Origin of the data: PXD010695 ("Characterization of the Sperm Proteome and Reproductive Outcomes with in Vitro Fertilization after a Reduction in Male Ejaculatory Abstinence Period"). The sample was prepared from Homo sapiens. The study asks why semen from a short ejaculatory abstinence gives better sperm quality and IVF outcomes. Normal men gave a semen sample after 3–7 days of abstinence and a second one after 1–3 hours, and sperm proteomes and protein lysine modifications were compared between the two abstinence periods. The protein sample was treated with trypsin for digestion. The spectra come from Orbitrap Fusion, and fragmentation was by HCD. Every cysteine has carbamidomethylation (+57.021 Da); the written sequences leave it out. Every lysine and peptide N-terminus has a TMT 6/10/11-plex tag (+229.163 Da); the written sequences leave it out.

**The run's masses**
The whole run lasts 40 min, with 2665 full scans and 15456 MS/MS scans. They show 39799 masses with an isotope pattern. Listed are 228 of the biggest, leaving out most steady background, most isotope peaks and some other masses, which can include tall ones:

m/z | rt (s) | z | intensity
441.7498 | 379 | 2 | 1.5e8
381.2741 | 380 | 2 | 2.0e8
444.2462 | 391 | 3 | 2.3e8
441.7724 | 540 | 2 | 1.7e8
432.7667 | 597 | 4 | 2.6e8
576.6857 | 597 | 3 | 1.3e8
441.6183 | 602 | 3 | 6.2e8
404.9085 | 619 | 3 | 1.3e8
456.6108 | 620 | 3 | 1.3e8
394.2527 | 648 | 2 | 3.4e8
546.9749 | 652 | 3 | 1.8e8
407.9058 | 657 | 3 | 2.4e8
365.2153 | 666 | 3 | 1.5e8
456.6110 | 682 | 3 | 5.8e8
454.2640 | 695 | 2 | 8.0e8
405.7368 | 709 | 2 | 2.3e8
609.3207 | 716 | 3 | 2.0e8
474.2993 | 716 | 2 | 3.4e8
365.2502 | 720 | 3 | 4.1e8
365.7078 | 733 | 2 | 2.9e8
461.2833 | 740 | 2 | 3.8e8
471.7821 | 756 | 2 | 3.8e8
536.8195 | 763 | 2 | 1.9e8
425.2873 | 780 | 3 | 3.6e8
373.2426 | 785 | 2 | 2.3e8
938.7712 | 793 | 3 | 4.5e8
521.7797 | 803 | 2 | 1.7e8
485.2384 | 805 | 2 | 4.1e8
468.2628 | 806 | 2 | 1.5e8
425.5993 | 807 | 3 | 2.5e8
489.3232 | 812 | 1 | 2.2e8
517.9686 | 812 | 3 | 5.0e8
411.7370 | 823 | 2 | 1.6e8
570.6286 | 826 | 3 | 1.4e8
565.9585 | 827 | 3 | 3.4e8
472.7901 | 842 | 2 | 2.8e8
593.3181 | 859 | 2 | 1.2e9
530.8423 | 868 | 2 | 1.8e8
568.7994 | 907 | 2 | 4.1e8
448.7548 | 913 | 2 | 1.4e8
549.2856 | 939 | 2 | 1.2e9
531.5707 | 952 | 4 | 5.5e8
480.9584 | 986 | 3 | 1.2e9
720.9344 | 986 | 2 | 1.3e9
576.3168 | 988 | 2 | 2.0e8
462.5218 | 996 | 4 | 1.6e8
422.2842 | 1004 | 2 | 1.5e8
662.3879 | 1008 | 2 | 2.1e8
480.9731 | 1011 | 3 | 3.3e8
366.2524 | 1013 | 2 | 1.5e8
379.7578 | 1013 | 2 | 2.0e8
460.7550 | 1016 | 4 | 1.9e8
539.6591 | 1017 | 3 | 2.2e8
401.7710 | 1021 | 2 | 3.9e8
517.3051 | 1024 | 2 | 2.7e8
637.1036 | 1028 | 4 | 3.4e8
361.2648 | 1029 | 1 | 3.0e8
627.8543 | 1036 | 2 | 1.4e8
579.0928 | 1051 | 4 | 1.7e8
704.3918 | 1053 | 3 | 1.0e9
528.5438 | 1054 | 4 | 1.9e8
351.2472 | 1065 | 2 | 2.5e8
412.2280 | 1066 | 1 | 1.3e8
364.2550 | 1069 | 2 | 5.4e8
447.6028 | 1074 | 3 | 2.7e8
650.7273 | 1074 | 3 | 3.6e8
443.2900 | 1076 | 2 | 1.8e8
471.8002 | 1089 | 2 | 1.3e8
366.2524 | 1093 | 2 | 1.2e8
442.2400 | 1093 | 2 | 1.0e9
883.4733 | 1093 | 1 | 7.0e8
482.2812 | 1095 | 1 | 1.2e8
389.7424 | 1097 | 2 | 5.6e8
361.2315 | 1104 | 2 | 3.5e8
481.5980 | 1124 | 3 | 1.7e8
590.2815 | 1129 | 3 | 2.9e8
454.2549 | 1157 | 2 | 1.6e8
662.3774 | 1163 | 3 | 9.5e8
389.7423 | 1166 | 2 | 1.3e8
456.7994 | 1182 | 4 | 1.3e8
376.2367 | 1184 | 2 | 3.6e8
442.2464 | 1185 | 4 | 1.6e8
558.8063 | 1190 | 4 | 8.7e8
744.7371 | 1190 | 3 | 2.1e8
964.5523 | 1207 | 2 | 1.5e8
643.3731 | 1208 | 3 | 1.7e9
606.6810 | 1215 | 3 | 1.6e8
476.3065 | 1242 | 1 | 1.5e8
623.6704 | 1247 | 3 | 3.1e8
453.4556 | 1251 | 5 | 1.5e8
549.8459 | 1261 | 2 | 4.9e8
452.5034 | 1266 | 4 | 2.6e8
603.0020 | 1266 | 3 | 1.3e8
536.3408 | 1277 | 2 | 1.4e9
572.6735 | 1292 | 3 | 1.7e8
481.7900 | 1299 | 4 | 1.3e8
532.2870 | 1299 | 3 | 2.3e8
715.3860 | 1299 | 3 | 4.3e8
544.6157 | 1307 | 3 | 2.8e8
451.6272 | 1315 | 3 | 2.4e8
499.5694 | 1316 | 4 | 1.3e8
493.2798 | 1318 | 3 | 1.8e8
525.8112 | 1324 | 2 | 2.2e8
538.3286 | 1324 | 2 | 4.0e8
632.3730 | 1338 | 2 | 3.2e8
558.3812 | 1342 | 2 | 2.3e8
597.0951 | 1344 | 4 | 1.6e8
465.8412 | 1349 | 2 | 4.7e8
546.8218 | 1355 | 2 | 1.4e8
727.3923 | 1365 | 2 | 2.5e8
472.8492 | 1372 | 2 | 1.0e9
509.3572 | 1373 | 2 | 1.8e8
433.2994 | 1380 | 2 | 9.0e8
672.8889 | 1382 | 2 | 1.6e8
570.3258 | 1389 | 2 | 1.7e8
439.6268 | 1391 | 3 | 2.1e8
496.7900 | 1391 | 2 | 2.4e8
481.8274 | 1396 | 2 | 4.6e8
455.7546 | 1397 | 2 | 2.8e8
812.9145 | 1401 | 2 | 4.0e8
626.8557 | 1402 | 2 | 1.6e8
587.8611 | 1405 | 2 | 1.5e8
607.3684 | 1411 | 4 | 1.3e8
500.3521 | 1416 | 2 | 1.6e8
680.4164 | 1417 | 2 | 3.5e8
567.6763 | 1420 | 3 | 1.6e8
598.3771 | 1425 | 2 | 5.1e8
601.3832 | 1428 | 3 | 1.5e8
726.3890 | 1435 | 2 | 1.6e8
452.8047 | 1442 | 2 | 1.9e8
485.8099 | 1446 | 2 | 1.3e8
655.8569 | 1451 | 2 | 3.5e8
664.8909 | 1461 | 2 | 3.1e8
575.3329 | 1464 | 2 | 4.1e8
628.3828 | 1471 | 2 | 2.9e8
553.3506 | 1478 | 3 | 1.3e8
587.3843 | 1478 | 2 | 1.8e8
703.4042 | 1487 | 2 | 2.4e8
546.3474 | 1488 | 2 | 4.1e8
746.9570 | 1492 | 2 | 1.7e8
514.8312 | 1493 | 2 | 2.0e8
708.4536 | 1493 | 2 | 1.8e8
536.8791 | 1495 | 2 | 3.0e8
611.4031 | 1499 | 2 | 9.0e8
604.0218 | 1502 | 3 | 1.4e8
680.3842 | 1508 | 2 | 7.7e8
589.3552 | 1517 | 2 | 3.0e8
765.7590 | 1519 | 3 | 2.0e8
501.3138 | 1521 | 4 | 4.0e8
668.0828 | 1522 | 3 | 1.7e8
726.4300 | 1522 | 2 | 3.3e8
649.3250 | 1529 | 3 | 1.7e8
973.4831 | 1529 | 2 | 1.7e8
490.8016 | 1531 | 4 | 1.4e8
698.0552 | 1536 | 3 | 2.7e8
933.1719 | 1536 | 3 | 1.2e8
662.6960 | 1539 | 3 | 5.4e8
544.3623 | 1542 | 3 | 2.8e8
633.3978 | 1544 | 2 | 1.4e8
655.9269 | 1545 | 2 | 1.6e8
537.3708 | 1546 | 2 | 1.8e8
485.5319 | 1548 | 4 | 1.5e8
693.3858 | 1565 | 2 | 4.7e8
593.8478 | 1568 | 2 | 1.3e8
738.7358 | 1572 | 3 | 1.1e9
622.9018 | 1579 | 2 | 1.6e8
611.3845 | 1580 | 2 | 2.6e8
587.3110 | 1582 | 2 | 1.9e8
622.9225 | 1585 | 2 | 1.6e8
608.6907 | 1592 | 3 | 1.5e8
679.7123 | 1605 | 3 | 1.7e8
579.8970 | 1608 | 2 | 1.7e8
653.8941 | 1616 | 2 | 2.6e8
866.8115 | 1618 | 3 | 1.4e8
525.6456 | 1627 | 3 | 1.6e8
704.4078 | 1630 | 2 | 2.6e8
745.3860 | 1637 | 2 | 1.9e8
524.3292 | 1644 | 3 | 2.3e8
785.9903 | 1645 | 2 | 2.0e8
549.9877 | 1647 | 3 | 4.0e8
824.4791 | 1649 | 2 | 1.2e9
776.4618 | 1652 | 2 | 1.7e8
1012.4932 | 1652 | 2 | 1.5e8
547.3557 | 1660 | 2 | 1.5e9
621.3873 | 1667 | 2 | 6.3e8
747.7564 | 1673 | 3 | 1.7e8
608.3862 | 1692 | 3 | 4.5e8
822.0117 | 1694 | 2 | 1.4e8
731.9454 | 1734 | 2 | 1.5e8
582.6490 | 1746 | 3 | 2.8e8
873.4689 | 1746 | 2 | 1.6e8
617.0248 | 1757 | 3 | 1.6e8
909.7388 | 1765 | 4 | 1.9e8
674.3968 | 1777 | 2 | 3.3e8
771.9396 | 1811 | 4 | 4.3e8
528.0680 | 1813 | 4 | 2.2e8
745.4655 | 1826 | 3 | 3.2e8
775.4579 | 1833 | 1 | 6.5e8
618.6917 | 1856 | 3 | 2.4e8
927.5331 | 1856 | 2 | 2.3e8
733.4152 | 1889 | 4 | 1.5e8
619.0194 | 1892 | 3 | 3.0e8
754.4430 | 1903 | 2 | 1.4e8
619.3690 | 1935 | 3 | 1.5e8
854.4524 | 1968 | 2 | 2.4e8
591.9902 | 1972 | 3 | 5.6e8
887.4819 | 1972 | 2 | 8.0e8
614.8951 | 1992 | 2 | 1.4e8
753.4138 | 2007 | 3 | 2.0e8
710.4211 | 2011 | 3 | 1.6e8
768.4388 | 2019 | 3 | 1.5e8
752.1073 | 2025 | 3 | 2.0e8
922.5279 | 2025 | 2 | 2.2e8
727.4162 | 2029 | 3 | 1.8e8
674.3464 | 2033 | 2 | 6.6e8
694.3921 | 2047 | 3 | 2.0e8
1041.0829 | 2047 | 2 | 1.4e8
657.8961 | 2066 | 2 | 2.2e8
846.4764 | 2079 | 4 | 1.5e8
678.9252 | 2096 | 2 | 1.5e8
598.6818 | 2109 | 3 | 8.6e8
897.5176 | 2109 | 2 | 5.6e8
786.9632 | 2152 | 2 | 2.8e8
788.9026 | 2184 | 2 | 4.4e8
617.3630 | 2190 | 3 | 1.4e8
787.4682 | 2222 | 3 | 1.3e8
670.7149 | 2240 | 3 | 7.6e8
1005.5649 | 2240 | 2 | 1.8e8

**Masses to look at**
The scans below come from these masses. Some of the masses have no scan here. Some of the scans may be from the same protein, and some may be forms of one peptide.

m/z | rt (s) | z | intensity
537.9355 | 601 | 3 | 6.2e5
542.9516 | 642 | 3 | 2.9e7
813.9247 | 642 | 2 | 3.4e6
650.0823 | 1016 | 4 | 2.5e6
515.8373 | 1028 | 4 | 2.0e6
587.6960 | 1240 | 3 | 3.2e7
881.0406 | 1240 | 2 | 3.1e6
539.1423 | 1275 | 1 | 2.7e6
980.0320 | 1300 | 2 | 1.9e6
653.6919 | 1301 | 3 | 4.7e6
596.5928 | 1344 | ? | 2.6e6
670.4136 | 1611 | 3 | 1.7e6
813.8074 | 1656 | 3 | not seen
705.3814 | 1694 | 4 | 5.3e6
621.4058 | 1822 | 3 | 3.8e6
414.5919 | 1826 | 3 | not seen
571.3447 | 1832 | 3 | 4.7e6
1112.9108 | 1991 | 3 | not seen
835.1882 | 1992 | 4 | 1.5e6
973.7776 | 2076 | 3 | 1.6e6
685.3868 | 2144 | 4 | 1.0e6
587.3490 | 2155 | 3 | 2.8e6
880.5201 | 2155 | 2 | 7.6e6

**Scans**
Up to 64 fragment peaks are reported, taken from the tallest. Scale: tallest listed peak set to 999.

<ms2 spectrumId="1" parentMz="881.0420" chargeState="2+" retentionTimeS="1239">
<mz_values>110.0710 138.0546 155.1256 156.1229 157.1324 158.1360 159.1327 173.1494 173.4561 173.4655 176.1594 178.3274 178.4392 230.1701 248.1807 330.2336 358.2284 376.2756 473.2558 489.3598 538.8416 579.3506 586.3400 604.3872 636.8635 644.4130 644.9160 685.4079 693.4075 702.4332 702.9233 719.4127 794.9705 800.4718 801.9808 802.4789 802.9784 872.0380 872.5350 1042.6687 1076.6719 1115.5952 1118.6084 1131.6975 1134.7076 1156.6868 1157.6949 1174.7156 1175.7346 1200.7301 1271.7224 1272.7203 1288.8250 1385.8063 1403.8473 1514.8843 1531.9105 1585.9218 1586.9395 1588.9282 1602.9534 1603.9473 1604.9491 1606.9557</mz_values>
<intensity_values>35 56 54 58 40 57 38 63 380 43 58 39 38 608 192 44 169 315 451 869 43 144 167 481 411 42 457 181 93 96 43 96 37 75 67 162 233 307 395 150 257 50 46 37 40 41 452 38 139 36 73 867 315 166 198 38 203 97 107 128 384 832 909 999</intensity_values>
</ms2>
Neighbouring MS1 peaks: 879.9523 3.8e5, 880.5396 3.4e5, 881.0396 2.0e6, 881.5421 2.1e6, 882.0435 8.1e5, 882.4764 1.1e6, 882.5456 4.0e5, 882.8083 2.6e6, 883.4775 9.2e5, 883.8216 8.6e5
Interpreted peaks:
376.2756	y(1)
489.3598	y(2)
604.3872	y(3)
719.4127	y(4)
1076.6719	y(5)
538.8416	y(5)^2+
1175.7346	y(6)
1288.8250	y(7)
644.9160	y(7)^2+
1403.8473	y(8)
702.4332	y(8)^2+
358.2284	b(1)
473.2558	b(2)
586.3400	b(3)
685.4079	b(4)
1042.6687	b(5)
1157.6949	b(6)
579.3506	b(6)^2+
1272.7203	b(7)
636.8635	b(7)^2+
1385.8063	b(8)
693.4075	b(8)^2+
330.2336	a(1)
872.0380	p-H2O^2+
872.5350	p-NH3^2+
230.1701	whole tag
Candidates, best first:
1) QDLVKDDIK, probability 99%
Source protein: Pyruvate dehydrogenase protein X component, mitochondrial (PDHX, O00330)

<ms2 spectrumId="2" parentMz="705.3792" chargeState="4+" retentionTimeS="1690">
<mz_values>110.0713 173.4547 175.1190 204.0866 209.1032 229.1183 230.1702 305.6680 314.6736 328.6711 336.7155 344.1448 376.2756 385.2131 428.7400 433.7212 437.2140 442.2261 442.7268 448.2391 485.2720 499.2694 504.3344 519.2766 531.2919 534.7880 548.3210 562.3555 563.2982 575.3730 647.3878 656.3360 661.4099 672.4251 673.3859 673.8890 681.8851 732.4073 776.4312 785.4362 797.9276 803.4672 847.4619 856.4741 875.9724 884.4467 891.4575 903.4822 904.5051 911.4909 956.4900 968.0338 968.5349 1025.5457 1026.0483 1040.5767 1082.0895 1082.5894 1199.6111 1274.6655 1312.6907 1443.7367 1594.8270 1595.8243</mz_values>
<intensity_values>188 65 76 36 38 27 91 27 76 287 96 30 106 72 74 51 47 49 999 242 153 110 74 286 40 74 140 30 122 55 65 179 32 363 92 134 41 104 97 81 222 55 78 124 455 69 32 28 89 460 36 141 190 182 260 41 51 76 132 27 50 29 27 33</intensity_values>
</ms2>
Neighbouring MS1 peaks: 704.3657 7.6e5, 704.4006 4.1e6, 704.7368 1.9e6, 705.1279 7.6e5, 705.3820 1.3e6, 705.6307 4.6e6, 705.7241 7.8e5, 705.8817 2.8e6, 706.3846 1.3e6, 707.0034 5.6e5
Interpreted peaks:
175.1190	y(1)
548.3210	y(4)
647.3878	y(5)
776.4312	y(6)
891.4575	y(7)
681.8851	y(9)^2+
732.4073	y(10)^2+
797.9276	y(11)^2+
847.4619	y(12)^2+
875.9724	y(13)^2+
911.4909	y(14)^2+
968.0338	y(15)^2+
1025.5457	y(16)^2+
1082.0895	y(17)^2+
448.2391	b(1)
519.2766	b(2)
656.3360	b(3)
328.6711	b(3)^2+
385.2131	b(4)^2+
884.4467	b(5)
442.7268	b(5)^2+
499.2694	b(6)^2+
534.7880	b(7)^2+
563.2982	b(8)^2+
531.2919	y(4)-NH3
433.7212	b(5)-H2O^2+
209.1032	int(AH)
229.1183	int(LD)
344.1448	int(DEV)
437.2140	int(AHLD)
110.0713	H immonium
230.1702	whole tag
968.5349	y(15)^2+ isotope
1026.0483	y(16)^2+ isotope
1082.5894	y(17)^2+ isotope
Candidates, best first:
1) W(+31.99)AHLDIAGVMTNKDEVPYLR, probability 90%
Source protein: Cytosol aminopeptidase (LAP3, P28838)

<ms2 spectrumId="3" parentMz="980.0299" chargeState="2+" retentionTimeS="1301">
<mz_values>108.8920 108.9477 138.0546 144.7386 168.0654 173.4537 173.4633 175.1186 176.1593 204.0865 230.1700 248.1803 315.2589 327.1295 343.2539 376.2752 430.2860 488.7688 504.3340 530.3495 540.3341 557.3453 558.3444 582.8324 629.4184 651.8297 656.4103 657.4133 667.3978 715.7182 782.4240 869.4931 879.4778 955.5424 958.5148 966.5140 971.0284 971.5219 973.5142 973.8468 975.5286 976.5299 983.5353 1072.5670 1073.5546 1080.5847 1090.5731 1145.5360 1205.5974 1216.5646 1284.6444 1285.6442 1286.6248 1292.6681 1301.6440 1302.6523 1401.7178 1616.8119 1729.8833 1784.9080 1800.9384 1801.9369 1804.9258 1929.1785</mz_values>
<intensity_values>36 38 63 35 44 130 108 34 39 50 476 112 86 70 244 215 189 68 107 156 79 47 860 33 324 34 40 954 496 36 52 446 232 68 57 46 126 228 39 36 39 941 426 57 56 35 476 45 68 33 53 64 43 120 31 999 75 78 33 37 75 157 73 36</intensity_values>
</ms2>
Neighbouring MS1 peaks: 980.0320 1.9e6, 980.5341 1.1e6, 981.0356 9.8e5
Interpreted peaks:
376.2752	y(1)
504.3340	y(2)
667.3978	y(3)
782.4240	y(4)
879.4778	y(5)
976.5299	y(6)
488.7688	y(6)^2+
1090.5731	y(7)
1205.5974	y(8)
1302.6523	y(9)
651.8297	y(9)^2+
1401.7178	y(10)
1616.8119	y(12)
343.2539	b(1)
430.2860	b(2)
558.3444	b(3)
657.4133	b(4)
869.4931	b(6)
983.5353	b(7)
1080.5847	b(8)
1292.6681	b(10)
958.5148	y(6)-H2O
1072.5670	y(7)-H2O
1073.5546	y(7)-NH3
1284.6444	y(9)-H2O
540.3341	b(3)-H2O
966.5140	b(7)-NH3
315.2589	a(1)
530.3495	a(3)
629.4184	a(4)
955.5424	a(7)
971.0284	p-H2O^2+
971.5219	p-NH3^2+
327.1295	int(PDN)
230.1700	whole tag
1285.6442	y(9)-H2O isotope
Candidates, best first:
1) LSQVPDNPPDYQK, probability 99%
Source protein: Lanosterol synthase (LSS, P48449)

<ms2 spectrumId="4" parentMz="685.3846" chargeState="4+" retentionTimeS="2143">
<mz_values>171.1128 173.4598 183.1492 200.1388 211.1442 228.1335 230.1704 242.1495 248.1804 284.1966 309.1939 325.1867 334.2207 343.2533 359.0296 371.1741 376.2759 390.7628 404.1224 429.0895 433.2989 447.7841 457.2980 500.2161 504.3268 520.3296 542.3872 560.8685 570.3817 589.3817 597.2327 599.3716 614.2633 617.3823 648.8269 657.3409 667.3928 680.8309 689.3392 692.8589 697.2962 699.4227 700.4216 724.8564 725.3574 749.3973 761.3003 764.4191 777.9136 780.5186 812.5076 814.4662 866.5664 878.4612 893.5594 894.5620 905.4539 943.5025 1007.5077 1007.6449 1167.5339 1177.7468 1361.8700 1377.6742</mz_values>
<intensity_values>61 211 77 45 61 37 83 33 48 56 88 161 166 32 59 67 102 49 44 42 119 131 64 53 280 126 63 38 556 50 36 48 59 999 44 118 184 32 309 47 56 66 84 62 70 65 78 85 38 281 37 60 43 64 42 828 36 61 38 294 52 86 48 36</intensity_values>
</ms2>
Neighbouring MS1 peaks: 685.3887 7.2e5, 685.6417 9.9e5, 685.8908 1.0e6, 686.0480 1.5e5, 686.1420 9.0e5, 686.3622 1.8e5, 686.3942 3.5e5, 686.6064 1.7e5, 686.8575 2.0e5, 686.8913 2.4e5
Interpreted peaks:
376.2759	y(1)
433.2989	y(2)
520.3296	y(3)
617.3823	y(4)
309.1939	y(4)^2+
764.4191	y(5)
878.4612	y(6)
1007.5077	y(7)
1167.5339	y(8)
1377.6742	y(10)
689.3392	y(10)^2+
724.8564	y(11)^2+
343.2533	b(1)
457.2980	b(2)
570.3817	b(3)
780.5186	b(5)
894.5620	b(6)
1007.6449	b(7)
1177.7468	b(9)
1361.8700	b(11)
599.3716	y(4)-H2O
700.4216	y(5)-CH4SO
814.4662	y(6)-CH4SO
943.5025	y(7)-CH4SO
657.3409	y(10)-CH4SO^2+
680.8309	y(10)-NH3^2+
692.8589	y(11)-CH4SO^2+
542.3872	a(3)
866.5664	a(6)
171.1128	int(IG)
183.1492	int(LP-CO)
200.1388	int(NL-CO)
211.1442	int(LP)
228.1335	int(NL)
242.1495	int(GLA)
284.1966	int(IIG)
325.1867	int(NLP)
371.1741	int(PLC)
404.1224	int(CEN)
500.2161	int(PLCE)
614.2633	int(PLCEN)
761.3003	int(PLCENM(+15.99))
230.1704	whole tag
725.3574	y(11)^2+ isotope
Candidates, best first:
1) LNLPINIIGLAPLCENM(+15.99)PSGK, probability 90%
Source protein: Cytosol aminopeptidase (LAP3, P28838)

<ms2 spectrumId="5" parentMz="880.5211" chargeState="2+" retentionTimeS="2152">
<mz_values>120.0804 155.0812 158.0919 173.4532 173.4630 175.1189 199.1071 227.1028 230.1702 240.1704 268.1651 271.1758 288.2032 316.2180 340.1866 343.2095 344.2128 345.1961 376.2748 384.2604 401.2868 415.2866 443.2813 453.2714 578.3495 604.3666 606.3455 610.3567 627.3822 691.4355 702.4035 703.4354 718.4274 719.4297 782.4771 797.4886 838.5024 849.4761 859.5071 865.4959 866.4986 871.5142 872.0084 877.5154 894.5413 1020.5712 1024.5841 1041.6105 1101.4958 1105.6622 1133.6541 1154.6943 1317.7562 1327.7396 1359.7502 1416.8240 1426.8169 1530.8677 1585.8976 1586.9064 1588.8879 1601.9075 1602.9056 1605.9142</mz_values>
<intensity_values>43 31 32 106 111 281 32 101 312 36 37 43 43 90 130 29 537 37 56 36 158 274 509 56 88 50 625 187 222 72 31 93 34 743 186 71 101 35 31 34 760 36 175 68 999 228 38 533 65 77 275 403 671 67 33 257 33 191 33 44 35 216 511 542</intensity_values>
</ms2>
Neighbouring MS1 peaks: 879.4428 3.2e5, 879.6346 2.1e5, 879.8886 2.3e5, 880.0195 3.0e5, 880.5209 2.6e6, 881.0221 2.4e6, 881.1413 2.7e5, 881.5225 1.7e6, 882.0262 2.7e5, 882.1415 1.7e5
Interpreted peaks:
175.1189	y(1)
288.2032	y(2)
401.2868	y(3)
627.3822	y(5)
797.4886	y(7)
894.5413	y(8)
1041.6105	y(9)
1154.6943	y(10)
1317.7562	y(11)
1416.8240	y(12)
344.2128	b(1)
443.2813	b(2)
606.3455	b(3)
719.4297	b(4)
866.4986	b(5)
1020.5712	b(7)
1133.6541	b(8)
1359.7502	b(10)
158.0919	y(1)-NH3
271.1758	y(2)-NH3
384.2604	y(3)-NH3
610.3567	y(5)-NH3
877.5154	y(8)-NH3
1024.5841	y(9)-NH3
702.4035	b(4)-NH3
849.4761	b(5)-NH3
316.2180	a(1)
415.2866	a(2)
578.3495	a(3)
691.4355	a(4)
838.5024	a(5)
1105.6622	a(8)
871.5142	p-H2O^2+
872.0084	p-NH3^2+
155.0812	int(PG)
199.1071	int(PE-CO)
227.1028	int(PE)
268.1651	int(PGI)
340.1866	int(IPE)
453.2714	int(IPEL)
120.0804	F immonium
230.1702	whole tag
Candidates, best first:
1) NVYLFPGIPELLR, probability 99%
Source protein: FAD synthase (FLAD1, Q8NFF5)

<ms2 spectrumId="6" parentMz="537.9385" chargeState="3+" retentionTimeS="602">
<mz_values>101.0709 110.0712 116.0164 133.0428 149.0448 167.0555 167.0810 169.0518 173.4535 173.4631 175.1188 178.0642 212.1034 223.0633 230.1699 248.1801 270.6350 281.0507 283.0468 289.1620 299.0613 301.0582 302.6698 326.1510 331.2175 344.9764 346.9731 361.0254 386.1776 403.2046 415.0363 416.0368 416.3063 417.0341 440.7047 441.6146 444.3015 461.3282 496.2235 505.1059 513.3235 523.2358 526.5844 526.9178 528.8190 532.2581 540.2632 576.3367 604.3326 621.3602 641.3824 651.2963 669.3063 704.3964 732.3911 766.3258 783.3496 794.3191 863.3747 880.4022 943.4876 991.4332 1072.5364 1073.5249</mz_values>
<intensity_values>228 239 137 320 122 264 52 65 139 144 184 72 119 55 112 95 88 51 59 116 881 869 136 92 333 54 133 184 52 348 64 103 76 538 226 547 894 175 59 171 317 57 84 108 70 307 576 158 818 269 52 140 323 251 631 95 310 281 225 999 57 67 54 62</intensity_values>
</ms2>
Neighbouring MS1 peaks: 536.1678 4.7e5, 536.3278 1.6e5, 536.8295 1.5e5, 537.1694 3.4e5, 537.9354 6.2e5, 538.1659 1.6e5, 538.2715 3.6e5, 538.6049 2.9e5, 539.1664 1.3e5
Interpreted peaks:
175.1188	y(1)
289.1620	y(2)
403.2046	y(3)
540.2632	y(4)
270.6350	y(4)^2+
669.3063	y(5)
783.3496	y(6)
880.4022	y(7)
440.7047	y(7)^2+
331.2175	b(1)
444.3015	b(2)
604.3326	b(3)
732.3911	b(4)
943.4876	b(6)
1072.5364	b(7)
386.1776	y(3)-NH3
523.2358	y(4)-NH3
651.2963	y(5)-H2O
326.1510	y(5)-H2O^2+
766.3258	y(6)-NH3
863.3747	y(7)-NH3
991.4332	y(8)-NH3
496.2235	y(8)-NH3^2+
416.3063	a(2)
576.3367	a(3)
704.3964	a(4)
532.2581	p-NH3^3+
212.1034	int(PN)
101.0709	Q immonium
110.0712	H immonium
133.0428	C(cam) immonium
230.1699	whole tag
Candidates, best first:
1) TLCQPNEHNNR, probability 90%
Source protein: Coiled-coil domain-containing protein 186 (CCDC186, Q7Z3E2)

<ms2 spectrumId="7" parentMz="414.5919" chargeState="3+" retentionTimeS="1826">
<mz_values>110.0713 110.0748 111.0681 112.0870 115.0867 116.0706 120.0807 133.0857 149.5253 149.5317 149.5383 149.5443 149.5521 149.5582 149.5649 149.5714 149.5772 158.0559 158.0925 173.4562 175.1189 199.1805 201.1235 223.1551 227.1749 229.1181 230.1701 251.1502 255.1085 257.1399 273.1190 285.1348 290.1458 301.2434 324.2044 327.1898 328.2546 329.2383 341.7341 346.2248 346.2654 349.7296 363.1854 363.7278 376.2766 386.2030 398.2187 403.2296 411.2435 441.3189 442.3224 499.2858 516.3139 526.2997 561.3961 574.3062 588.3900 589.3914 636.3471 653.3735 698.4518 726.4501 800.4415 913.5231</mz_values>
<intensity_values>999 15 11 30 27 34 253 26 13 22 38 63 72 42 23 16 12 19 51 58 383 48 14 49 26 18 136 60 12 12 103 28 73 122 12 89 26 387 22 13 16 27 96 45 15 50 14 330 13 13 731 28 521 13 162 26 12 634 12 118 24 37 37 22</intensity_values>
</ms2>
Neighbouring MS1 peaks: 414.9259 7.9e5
Interpreted peaks:
175.1189	y(1)
290.1458	y(2)
403.2296	y(3)
516.3139	y(4)
653.3735	y(5)
327.1898	y(5)^2+
800.4415	y(6)
913.5231	y(7)
329.2383	b(1)
442.3224	b(2)
589.3914	b(3)
726.4501	b(4)
363.7278	b(4)^2+
158.0925	y(1)-NH3
273.1190	y(2)-NH3
386.2030	y(3)-NH3
499.2858	y(4)-NH3
636.3471	y(5)-NH3
301.2434	a(1)
561.3961	a(3)
698.4518	a(4)
199.1805	int(LL-CO)
201.1235	int(LD-CO)
223.1551	int(HL-CO)
227.1749	int(LL)
229.1181	int(LD)
251.1502	int(HL)
257.1399	int(FH-CO)
285.1348	int(FH)
398.2187	int(LFH)
110.0713	H immonium
112.0870	R-NH3 immonium
120.0807	F immonium
230.1701	whole tag
Candidates, best first:
1) VLFHLLDR, probability 99%
Source protein: Protein MON2 homolog (MON2, Q7Z3U7)

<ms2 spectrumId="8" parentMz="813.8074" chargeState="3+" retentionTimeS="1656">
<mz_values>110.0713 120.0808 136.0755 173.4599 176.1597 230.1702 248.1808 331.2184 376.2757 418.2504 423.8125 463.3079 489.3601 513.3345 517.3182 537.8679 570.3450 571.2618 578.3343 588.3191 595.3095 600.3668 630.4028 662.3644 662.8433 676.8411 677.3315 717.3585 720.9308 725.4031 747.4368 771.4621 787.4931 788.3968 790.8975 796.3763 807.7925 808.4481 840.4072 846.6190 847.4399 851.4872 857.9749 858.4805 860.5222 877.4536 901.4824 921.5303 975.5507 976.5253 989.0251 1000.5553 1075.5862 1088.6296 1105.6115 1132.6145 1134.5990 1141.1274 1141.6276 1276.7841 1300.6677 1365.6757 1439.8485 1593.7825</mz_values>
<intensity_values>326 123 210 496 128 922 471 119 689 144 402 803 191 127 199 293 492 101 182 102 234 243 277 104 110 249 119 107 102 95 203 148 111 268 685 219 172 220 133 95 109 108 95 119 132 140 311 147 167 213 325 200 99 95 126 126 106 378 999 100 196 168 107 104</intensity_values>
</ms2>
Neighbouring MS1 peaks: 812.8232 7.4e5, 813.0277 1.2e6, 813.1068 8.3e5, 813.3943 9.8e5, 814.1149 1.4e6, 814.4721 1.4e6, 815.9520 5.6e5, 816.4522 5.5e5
Interpreted peaks:
376.2757	y(1)
846.6190	y(3)
423.8125	y(3)^2+
537.8679	y(5)^2+
1276.7841	y(7)
1439.8485	y(8)
588.3191	b(4)
717.3585	b(5)
788.3968	b(6)
901.4824	b(7)
1000.5553	b(8)
1365.6757	b(11)
1593.7825	b(13)
807.7925	p-H2O^3+
136.0755	Y immonium
230.1702	whole tag
Candidates, best first:
1) AGTEEAIVYSDIDLKK, probability 98%
Source protein: Omega-amidase NIT2 (NIT2, Q9NQR4)

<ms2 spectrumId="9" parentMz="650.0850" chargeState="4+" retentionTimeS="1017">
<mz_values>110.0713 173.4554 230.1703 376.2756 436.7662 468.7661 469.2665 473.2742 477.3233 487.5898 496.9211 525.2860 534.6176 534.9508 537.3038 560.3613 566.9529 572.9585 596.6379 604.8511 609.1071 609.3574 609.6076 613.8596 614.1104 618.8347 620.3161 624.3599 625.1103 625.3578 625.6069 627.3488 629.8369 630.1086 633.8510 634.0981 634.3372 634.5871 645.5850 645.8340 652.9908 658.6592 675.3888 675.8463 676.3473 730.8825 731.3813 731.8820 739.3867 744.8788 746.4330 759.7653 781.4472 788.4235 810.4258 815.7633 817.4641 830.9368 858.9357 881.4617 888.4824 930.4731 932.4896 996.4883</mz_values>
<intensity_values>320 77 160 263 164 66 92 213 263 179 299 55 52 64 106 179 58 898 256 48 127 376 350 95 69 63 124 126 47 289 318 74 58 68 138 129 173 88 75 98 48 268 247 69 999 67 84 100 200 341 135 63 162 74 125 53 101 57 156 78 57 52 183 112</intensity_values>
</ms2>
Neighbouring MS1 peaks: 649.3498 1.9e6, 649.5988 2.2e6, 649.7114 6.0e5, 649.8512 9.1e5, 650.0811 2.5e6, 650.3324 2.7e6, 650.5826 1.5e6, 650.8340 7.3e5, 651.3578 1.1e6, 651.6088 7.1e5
Interpreted peaks:
376.2756	y(1)
477.3233	y(2)
624.3599	y(3)
739.3867	y(4)
810.4258	y(5)
881.4617	y(6)
996.4883	y(7)
473.2742	b(4)^2+
537.3038	b(5)^2+
618.8347	b(6)^2+
676.3473	b(7)^2+
744.8788	b(8)^2+
496.9211	b(8)^3+
534.6176	b(9)^3+
858.9357	b(10)^2+
572.9585	b(10)^3+
596.6379	b(11)^3+
620.3161	b(12)^3+
658.6592	b(13)^3+
560.3613	y(3)-CH4SO
675.3888	y(4)-CH4SO
817.4641	y(6)-CH4SO
932.4896	y(7)-CH4SO
645.5850	p-H2O^4+
645.8340	p-NH3^4+
110.0713	H immonium
230.1703	whole tag
534.9508	b(9)^3+ isotope
Candidates, best first:
1) NKEDQYDHLDAADM(+15.99)TK, probability 99%
Source protein: Heat shock 70 kDa protein 4 (HSPA4, P34932)

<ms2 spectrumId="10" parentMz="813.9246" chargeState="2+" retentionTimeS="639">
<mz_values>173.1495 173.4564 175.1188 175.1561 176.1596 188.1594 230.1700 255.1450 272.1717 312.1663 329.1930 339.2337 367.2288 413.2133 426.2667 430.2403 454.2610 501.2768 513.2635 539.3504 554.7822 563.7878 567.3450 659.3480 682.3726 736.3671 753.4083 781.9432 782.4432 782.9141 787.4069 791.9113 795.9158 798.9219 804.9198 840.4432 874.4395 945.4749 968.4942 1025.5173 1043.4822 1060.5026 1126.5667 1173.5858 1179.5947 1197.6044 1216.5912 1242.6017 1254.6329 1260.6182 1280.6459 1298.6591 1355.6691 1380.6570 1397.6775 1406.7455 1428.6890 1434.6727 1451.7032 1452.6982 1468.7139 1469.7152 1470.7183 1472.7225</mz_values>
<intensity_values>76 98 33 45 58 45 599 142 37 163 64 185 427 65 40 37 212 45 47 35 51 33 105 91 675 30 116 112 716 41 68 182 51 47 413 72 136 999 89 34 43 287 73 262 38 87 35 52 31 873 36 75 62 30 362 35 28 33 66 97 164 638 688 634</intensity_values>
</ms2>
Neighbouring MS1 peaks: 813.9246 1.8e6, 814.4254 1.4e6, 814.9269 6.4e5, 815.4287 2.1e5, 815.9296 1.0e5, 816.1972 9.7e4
Interpreted peaks:
175.1188	y(1)
272.1717	y(2)
329.1930	y(3)
430.2403	y(4)
501.2768	y(5)
659.3480	y(7)
787.4069	y(8)
874.4395	y(9)
945.4749	y(10)
1060.5026	y(11)
1173.5858	y(12)
1260.6182	y(13)
367.2288	b(1)
454.2610	b(2)
567.3450	b(3)
682.3726	b(4)
753.4083	b(5)
840.4432	b(6)
968.4942	b(7)
1025.5173	b(8)
513.2635	b(8)^2+
1126.5667	b(9)
563.7878	b(9)^2+
1197.6044	b(10)
1298.6591	b(11)
1355.6691	b(12)
255.1450	y(2)-NH3
312.1663	y(3)-NH3
413.2133	y(4)-NH3
1043.4822	y(11)-NH3
1242.6017	y(13)-H2O
554.7822	b(9)-H2O^2+
1179.5947	b(10)-H2O
1280.6459	b(11)-H2O
339.2337	a(1)
426.2667	a(2)
539.3504	a(3)
804.9198	p-H2O^2+
230.1700	whole tag
Candidates, best first:
1) HSLDASQGTATGPR, probability 99%
Source protein: Pyruvate dehydrogenase protein X component, mitochondrial (PDHX, O00330)

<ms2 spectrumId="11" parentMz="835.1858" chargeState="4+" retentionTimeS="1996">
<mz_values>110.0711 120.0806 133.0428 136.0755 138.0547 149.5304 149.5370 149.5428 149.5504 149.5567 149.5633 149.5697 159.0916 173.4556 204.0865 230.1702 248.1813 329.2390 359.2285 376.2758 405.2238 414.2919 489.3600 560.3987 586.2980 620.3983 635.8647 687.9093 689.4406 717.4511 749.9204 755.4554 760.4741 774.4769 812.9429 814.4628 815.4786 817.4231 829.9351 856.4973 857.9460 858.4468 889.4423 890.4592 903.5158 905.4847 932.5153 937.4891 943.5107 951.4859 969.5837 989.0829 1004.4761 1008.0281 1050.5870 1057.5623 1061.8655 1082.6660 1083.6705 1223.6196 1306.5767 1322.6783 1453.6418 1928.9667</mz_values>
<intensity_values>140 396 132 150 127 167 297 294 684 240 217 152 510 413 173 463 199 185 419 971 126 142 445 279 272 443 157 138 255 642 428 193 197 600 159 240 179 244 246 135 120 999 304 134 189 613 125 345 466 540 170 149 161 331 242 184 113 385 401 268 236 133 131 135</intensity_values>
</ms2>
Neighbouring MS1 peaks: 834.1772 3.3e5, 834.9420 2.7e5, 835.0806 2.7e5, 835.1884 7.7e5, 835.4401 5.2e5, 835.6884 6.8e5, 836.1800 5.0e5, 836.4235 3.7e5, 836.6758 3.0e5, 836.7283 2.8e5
Interpreted peaks:
376.2758	y(1)
489.3600	y(2)
560.3987	y(3)
689.4406	y(4)
760.4741	y(5)
1223.6196	y(9)
1322.6783	y(10)
635.8647	b(8)^2+
749.9204	b(10)^2+
829.9351	b(11)^2+
858.4468	b(12)^2+
951.4859	b(13)^2+
1008.0281	b(14)^2+
1057.5623	b(15)^2+
120.0806	F immonium
133.0428	C(cam) immonium
159.0916	W immonium
230.1702	whole tag
Candidates, best first:
1) KGGFSFSTLDCGWIVSDCTAEALK with an M+1 precursor, probability 99%
Source protein: Lanosterol synthase (LSS, P48449)

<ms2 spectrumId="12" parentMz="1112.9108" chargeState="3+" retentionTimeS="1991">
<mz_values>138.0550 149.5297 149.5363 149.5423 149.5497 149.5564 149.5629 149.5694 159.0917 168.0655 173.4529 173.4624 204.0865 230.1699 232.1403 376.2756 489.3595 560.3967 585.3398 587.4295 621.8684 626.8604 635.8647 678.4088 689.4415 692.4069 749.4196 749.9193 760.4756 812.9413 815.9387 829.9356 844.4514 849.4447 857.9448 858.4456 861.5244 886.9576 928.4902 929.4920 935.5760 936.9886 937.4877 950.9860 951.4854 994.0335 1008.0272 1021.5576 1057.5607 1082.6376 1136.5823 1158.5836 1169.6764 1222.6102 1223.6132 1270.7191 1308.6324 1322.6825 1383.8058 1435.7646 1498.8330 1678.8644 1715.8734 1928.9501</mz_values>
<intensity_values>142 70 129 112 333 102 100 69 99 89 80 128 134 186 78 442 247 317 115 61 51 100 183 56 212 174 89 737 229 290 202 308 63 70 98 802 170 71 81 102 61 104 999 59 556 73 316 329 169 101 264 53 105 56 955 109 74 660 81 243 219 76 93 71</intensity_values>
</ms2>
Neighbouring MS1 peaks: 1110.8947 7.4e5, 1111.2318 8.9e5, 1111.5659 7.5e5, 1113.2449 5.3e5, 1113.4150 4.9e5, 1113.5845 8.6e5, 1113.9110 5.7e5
Interpreted peaks:
376.2756	y(1)
489.3595	y(2)
560.3967	y(3)
689.4415	y(4)
760.4756	y(5)
861.5244	y(6)
1021.5576	y(7)
1136.5823	y(8)
1223.6132	y(9)
1322.6825	y(10)
1435.7646	y(11)
1678.8644	y(13)
587.4295	b(1)
935.5760	b(5)
1082.6376	b(6)
1169.6764	b(7)
585.3398	b(7)^2+
1270.7191	b(8)
635.8647	b(8)^2+
1383.8058	b(9)
692.4069	b(9)^2+
1498.8330	b(10)
749.9193	b(10)^2+
829.9356	b(11)^2+
1715.8734	b(12)
858.4456	b(12)^2+
951.4854	b(13)^2+
1008.0272	b(14)^2+
1057.5607	b(15)^2+
1158.5836	b(17)^2+
626.8604	b(8)-H2O^2+
849.4447	b(12)-H2O^2+
159.0917	W immonium
230.1699	whole tag
Candidates, best first:
1) KGGFSFSTLDCGWIVSDCTAEALK, probability 99%
Source protein: Lanosterol synthase (LSS, P48449)

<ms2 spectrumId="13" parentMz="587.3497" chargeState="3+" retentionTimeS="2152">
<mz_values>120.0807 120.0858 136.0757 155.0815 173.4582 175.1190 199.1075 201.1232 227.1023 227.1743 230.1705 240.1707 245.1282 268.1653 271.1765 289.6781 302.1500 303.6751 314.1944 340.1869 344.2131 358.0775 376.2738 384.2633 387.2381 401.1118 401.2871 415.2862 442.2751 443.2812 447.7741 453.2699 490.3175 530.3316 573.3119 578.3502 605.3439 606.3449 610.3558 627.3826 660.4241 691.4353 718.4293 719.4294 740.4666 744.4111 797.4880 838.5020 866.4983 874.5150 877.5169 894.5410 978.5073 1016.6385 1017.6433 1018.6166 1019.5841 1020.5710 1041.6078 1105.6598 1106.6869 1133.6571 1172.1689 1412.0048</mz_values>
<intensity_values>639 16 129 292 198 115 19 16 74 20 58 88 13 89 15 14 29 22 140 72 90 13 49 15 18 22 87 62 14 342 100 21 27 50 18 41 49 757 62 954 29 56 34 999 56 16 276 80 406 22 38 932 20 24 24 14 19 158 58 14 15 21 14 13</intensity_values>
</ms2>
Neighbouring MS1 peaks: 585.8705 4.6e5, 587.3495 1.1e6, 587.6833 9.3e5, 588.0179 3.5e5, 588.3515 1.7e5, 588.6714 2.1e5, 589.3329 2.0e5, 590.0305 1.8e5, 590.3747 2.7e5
Same neutral mass as scan 5, in a different charge state and at about the same time. Recurring here: scan 5's b(7), b(8), y(1), y(3), y(5), y(7), y(8) and y(9).
Interpreted peaks:
175.1190	y(1)
401.2871	y(3)
530.3316	y(4)
627.3826	y(5)
314.1944	y(5)^2+
740.4666	y(6)
797.4880	y(7)
894.5410	y(8)
447.7741	y(8)^2+
1041.6078	y(9)
344.2131	b(1)
443.2812	b(2)
606.3449	b(3)
719.4294	b(4)
866.4983	b(5)
1020.5710	b(7)
1133.6571	b(8)
271.1765	y(2)-NH3
384.2633	y(3)-NH3
610.3558	y(5)-NH3
877.5169	y(8)-NH3
415.2862	a(2)
578.3502	a(3)
691.4353	a(4)
838.5020	a(5)
1105.6598	a(8)
155.0815	int(PG)
199.1075	int(PE-CO)
227.1023	int(PE)
227.1743	int(LL)
245.1282	int(FP)
268.1653	int(PGI)
302.1500	int(FPG)
340.1869	int(IPE)
453.2699	int(IPEL)
120.0807	F immonium
136.0757	Y immonium
230.1705	whole tag
Candidates, best first:
1) NVYLFPGIPELLR, probability 99%
Source protein: FAD synthase (FLAD1, Q8NFF5)

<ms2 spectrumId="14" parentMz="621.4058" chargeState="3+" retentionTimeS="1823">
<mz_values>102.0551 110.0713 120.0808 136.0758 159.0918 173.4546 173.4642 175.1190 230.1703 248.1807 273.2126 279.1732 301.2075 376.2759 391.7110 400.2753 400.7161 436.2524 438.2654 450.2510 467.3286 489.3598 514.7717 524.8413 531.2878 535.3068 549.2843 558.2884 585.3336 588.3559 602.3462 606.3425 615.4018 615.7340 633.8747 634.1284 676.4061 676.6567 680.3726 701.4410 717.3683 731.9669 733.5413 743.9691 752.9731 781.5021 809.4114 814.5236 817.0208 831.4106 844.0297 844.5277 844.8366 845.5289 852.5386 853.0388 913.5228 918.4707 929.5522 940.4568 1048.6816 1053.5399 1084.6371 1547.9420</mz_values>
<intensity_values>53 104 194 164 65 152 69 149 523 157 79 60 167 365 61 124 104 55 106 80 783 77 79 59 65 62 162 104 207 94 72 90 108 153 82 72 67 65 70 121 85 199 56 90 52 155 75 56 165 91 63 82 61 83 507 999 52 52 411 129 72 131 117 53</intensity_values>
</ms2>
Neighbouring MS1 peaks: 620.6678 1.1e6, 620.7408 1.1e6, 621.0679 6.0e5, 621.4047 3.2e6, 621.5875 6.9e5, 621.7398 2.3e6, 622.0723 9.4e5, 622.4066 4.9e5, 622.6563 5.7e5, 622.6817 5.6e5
Interpreted peaks:
376.2759	y(1)
733.5413	y(2)
467.3286	y(4)^2+
1048.6816	y(5)
524.8413	y(5)^2+
731.9669	y(9)^2+
781.5021	y(10)^2+
301.2075	b(1)
400.2753	b(2)
588.3559	b(4)
701.4410	b(5)
814.5236	b(6)
929.5522	b(7)
743.9691	b(10)^2+
273.2126	a(1)
615.4018	p-H2O^3+
615.7340	p-NH3^3+
230.1703	whole tag
Candidates, best first:
1) AVSTLIDSLKK, probability 99%
Source protein: Protein MON2 homolog (MON2, Q7Z3U7)

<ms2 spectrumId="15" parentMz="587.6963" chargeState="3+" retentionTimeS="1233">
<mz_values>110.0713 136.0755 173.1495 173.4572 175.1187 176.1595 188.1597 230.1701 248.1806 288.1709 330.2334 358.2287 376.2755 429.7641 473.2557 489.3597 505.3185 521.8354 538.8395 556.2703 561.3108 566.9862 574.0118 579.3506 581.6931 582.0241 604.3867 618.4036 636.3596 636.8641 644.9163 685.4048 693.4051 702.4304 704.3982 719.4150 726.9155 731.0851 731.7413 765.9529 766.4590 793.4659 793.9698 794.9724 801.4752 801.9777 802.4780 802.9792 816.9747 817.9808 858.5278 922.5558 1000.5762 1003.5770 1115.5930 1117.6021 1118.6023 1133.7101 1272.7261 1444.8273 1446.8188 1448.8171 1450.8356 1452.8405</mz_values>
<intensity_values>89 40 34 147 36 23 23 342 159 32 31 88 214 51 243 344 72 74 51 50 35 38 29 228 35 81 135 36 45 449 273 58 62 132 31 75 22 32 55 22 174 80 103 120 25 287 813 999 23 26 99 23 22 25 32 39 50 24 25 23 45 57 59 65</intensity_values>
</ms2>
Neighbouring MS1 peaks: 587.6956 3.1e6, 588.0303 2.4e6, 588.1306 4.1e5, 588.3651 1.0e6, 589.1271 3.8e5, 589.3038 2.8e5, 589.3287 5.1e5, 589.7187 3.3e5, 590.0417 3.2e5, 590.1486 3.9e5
Same neutral mass as scan 1, at another charge and at about the same time. The peaks in common include that scan's b(8)^2+, y(1), y(2), y(3), y(4), y(5)^2+, y(7)^2+ and y(8)^2+.
Interpreted peaks:
376.2755	y(1)
489.3597	y(2)
604.3867	y(3)
719.4150	y(4)
538.8395	y(5)^2+
644.9163	y(7)^2+
702.4304	y(8)^2+
358.2287	b(1)
473.2557	b(2)
685.4048	b(4)
521.8354	b(5)^2+
579.3506	b(6)^2+
1272.7261	b(7)
636.8641	b(7)^2+
693.4051	b(8)^2+
330.2334	a(1)
581.6931	p-H2O^3+
582.0241	p-NH3^3+
230.1701	whole tag
Candidates, best first:
1) QDLVKDDIK, probability 99%
Source protein: Pyruvate dehydrogenase protein X component, mitochondrial (PDHX, O00330)

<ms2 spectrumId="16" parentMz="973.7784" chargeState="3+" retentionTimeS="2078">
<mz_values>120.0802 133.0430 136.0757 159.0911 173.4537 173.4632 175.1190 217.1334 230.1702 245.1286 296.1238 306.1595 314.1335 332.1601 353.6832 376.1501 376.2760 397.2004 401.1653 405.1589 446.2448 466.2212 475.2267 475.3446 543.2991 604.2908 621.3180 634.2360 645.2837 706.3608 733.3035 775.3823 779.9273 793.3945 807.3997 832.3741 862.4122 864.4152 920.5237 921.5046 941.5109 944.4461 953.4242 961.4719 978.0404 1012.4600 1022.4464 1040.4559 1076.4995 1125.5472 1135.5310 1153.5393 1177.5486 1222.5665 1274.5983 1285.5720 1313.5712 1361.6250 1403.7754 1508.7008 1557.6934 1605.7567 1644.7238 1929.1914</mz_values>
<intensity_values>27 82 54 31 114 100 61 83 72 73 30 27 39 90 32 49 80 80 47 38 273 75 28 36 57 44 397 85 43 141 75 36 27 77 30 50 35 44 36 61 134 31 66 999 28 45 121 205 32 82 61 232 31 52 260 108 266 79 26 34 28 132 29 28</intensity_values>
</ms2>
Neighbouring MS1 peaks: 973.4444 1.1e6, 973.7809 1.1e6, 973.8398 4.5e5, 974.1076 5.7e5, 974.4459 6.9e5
Interpreted peaks:
175.1190	y(1)
306.1595	y(2)
621.3180	y(5)
807.3997	y(6)
864.4152	y(7)
961.4719	y(8)
1076.4995	y(9)
1177.5486	y(10)
1274.5983	y(11)
1361.6250	y(12)
1508.7008	y(13)
1605.7567	y(14)
446.2448	b(2)
543.2991	b(3)
706.3608	b(4)
793.3945	b(5)
953.4242	b(6)
1040.4559	b(7)
1153.5393	b(8)
1313.5712	b(9)
1557.6934	b(11)
1644.7238	b(12)
604.2908	y(5)-NH3
944.4461	y(8)-NH3
775.3823	b(5)-H2O
1022.4464	b(7)-H2O
1135.5310	b(8)-H2O
1012.4600	a(7)
1125.5472	a(8)
1285.5720	a(9)
217.1334	int(PF-CO)
245.1286	int(PF)
296.1238	int(PTD-H2O)
314.1335	int(PTD)
332.1601	int(PFS)
376.1501	int(DPY)
401.1653	int(SPTD)
405.1589	int(CPF)
645.2837	int(PFSPTD)
120.0802	F immonium
133.0430	C(cam) immonium
136.0757	Y immonium
159.0911	W immonium
230.1702	whole tag
Candidates, best first:
1) TDPYSCSLCPFSPTDPGWPAFMR with an M+1 precursor, probability 99%
Source protein: FAD synthase (FLAD1, Q8NFF5)

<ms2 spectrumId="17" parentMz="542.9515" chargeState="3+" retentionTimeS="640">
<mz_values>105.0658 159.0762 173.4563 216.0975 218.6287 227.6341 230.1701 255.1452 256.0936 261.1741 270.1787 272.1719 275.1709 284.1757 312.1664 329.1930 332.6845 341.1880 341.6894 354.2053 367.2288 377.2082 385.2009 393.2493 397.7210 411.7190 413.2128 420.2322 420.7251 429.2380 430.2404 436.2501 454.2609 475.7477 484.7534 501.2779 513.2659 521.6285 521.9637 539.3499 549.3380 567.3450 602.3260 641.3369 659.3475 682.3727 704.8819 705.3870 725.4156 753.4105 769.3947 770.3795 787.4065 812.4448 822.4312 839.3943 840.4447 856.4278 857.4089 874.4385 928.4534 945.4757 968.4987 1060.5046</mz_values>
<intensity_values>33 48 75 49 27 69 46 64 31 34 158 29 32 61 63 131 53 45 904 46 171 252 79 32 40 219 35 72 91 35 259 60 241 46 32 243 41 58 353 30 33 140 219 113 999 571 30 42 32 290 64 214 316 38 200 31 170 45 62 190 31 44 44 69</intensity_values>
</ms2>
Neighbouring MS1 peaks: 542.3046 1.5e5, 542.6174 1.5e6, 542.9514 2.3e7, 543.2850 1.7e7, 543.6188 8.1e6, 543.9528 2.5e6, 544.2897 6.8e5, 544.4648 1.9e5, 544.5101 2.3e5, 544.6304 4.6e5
Same neutral mass as scan 10, at another charge and at about the same time. Recurring here: that scan's y(3), y(4), y(5), y(7), y(8), y(9), y(10) and y(11).
Interpreted peaks:
272.1719	y(2)
329.1930	y(3)
430.2404	y(4)
501.2779	y(5)
602.3260	y(6)
659.3475	y(7)
787.4065	y(8)
874.4385	y(9)
945.4757	y(10)
1060.5046	y(11)
367.2288	b(1)
454.2609	b(2)
227.6341	b(2)^2+
567.3450	b(3)
284.1757	b(3)^2+
682.3727	b(4)
341.6894	b(4)^2+
753.4105	b(5)
377.2082	b(5)^2+
840.4447	b(6)
420.7251	b(6)^2+
968.4987	b(7)
484.7534	b(7)^2+
513.2659	b(8)^2+
255.1452	y(2)-NH3
312.1664	y(3)-NH3
413.2128	y(4)-NH3
641.3369	y(7)-H2O
769.3947	y(8)-H2O
770.3795	y(8)-NH3
385.2009	y(8)-H2O^2+
856.4278	y(9)-H2O
857.4089	y(9)-NH3
928.4534	y(10)-NH3
436.2501	b(2)-H2O
218.6287	b(2)-H2O^2+
549.3380	b(3)-H2O
275.1709	b(3)-H2O^2+
332.6845	b(4)-H2O^2+
822.4312	b(6)-H2O
411.7190	b(6)-H2O^2+
475.7477	b(7)-H2O^2+
539.3499	a(3)
725.4156	a(5)
812.4448	a(6)
159.0762	int(AS)
216.0975	int(SQ)
230.1701	whole tag
Candidates, best first:
1) HSLDASQGTATGPR, probability 99%
Source protein: Pyruvate dehydrogenase protein X component, mitochondrial (PDHX, O00330)

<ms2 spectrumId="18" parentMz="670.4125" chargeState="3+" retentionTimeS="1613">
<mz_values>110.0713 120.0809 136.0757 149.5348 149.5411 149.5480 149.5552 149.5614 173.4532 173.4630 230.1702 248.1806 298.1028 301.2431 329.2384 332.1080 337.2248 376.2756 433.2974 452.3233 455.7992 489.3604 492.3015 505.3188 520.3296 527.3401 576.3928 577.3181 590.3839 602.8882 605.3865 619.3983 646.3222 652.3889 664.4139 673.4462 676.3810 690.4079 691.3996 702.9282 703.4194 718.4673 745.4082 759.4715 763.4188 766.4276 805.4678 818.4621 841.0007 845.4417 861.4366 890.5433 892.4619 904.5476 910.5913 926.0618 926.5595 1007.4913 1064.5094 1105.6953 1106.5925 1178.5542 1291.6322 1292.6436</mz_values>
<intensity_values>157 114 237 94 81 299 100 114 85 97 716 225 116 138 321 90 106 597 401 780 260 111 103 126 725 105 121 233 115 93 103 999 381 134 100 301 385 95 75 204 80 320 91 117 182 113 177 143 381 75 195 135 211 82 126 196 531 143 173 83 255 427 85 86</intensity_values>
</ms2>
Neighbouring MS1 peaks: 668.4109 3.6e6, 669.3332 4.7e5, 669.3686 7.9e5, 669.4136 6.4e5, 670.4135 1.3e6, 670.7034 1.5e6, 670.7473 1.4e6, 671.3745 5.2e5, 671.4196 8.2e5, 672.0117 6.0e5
Interpreted peaks:
376.2756	y(1)
452.3233	y(4)^2+
1105.6953	y(6)
602.8882	y(7)^2+
702.9282	y(9)^2+
759.4715	y(10)^2+
841.0007	y(11)^2+
329.2384	b(1)
492.3015	b(2)
605.3865	b(3)
805.4678	b(5)
1106.5925	b(8)
301.2431	a(1)
664.4139	p-H2O^3+
136.0757	Y immonium
230.1702	whole tag
Candidates, best first:
1) VYLAEVSN(+0.98)GLKK, probability 98%
Source protein: Leucine-rich repeat-containing protein 34 (LRRC34, Q8IZ02)

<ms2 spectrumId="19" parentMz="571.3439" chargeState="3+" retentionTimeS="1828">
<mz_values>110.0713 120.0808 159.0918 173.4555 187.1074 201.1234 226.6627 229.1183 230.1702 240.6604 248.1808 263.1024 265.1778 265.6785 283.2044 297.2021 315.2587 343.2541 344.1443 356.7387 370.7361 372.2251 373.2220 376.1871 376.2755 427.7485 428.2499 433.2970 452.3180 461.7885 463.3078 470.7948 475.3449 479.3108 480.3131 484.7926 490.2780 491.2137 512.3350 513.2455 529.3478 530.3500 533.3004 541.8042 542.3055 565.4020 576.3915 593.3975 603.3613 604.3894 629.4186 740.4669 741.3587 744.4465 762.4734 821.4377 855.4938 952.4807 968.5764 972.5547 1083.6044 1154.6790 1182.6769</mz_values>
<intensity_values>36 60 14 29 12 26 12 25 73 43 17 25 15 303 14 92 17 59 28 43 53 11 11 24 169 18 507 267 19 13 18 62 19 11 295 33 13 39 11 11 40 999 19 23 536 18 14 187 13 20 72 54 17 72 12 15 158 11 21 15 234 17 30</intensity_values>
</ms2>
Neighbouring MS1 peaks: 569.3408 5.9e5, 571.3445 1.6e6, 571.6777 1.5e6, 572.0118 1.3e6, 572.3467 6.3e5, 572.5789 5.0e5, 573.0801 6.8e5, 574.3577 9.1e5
Interpreted peaks:
376.2755	y(1)
433.2970	y(2)
530.3500	y(3)
265.6785	y(3)^2+
629.4186	y(4)
744.4465	y(5)
972.5547	y(7)
343.2541	b(1)
480.3131	b(2)
240.6604	b(2)^2+
593.3975	b(3)
297.2021	b(3)^2+
740.4669	b(4)
370.7361	b(4)^2+
855.4938	b(5)
428.2499	b(5)^2+
968.5764	b(6)
484.7926	b(6)^2+
1083.6044	b(7)
542.3055	b(7)^2+
1182.6769	b(8)
533.3004	b(7)-H2O^2+
315.2587	a(1)
452.3180	a(2)
565.4020	a(3)
1154.6790	a(8)
201.1234	int(DI-CO)
229.1183	int(DI)
263.1024	int(FD)
344.1443	int(DID)
376.1871	int(LFD)
491.2137	int(FDID)
513.2455	int(HLFD)
110.0713	H immonium
120.0808	F immonium
230.1702	whole tag
Candidates, best first:
1) IHLFDIDVPGK, probability 99%
Source protein: Omega-amidase NIT2 (NIT2, Q9NQR4)

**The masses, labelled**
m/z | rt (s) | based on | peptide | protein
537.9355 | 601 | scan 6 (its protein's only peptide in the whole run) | TLCQPNEHNNR | CCDC186 (rests on one peptide)
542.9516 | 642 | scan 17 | HSLDASQGTATGPR | PDHX
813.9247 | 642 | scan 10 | HSLDASQGTATGPR | PDHX
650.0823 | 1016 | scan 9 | NKEDQYDHLDAADM(+15.99)TK | HSPA4
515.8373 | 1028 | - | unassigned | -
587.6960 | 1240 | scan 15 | QDLVKDDIK | PDHX
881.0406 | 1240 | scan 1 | QDLVKDDIK | PDHX
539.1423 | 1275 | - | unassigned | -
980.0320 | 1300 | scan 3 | LSQVPDNPPDYQK | LSS
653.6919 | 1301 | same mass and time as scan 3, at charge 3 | LSQVPDNPPDYQK | LSS
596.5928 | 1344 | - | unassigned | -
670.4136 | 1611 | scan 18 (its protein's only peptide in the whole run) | VYLAEVSN(+0.98)GLKK | LRRC34 (rests on one peptide)
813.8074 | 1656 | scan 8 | AGTEEAIVYSDIDLKK | NIT2
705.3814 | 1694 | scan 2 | W(+31.99)AHLDIAGVMTNKDEVPYLR | LAP3
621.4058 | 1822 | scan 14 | AVSTLIDSLKK | MON2
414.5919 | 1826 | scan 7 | VLFHLLDR | MON2
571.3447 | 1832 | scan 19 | IHLFDIDVPGK | NIT2
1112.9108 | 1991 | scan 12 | KGGFSFSTLDCGWIVSDCTAEALK | LSS
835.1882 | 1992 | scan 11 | KGGFSFSTLDCGWIVSDCTAEALK with an M+1 precursor | LSS
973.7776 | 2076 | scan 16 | TDPYSCSLCPFSPTDPGWPAFMR with an M+1 precursor | FLAD1
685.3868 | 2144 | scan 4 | LNLPINIIGLAPLCENM(+15.99)PSGK | LAP3
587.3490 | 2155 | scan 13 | NVYLFPGIPELLR | FLAD1
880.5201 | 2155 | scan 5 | NVYLFPGIPELLR | FLAD1

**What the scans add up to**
- Scans 1, 10, 15 and 17: 2 peptides of Pyruvate dehydrogenase protein X component, mitochondrial (PDHX, O00330). These scans cover residues 195-208 and 317-325 of its 501 residues.
- Scans 2 and 4: 2 peptides of Cytosol aminopeptidase (LAP3, P28838). These scans cover residues 322-342 and 477-496 of its 519 residues.
- Scans 3, 11 and 12: 2 peptides of Lanosterol synthase (LSS, P48449). These scans cover residues 420-432 and 439-462 of its 732 residues.
- Scans 5, 13 and 16: 2 peptides of FAD synthase (FLAD1, Q8NFF5). These scans cover residues 250-262 and 491-513 of its 587 residues.
- Scans 7 and 14: 2 peptides of Protein MON2 homolog (MON2, Q7Z3U7). These scans cover residues 1071-1078 and 1648-1658 of its 1717 residues.
- Scans 8 and 19: 2 peptides of Omega-amidase NIT2 (NIT2, Q9NQR4). These scans cover residues 113-123 and 235-250 of its 276 residues.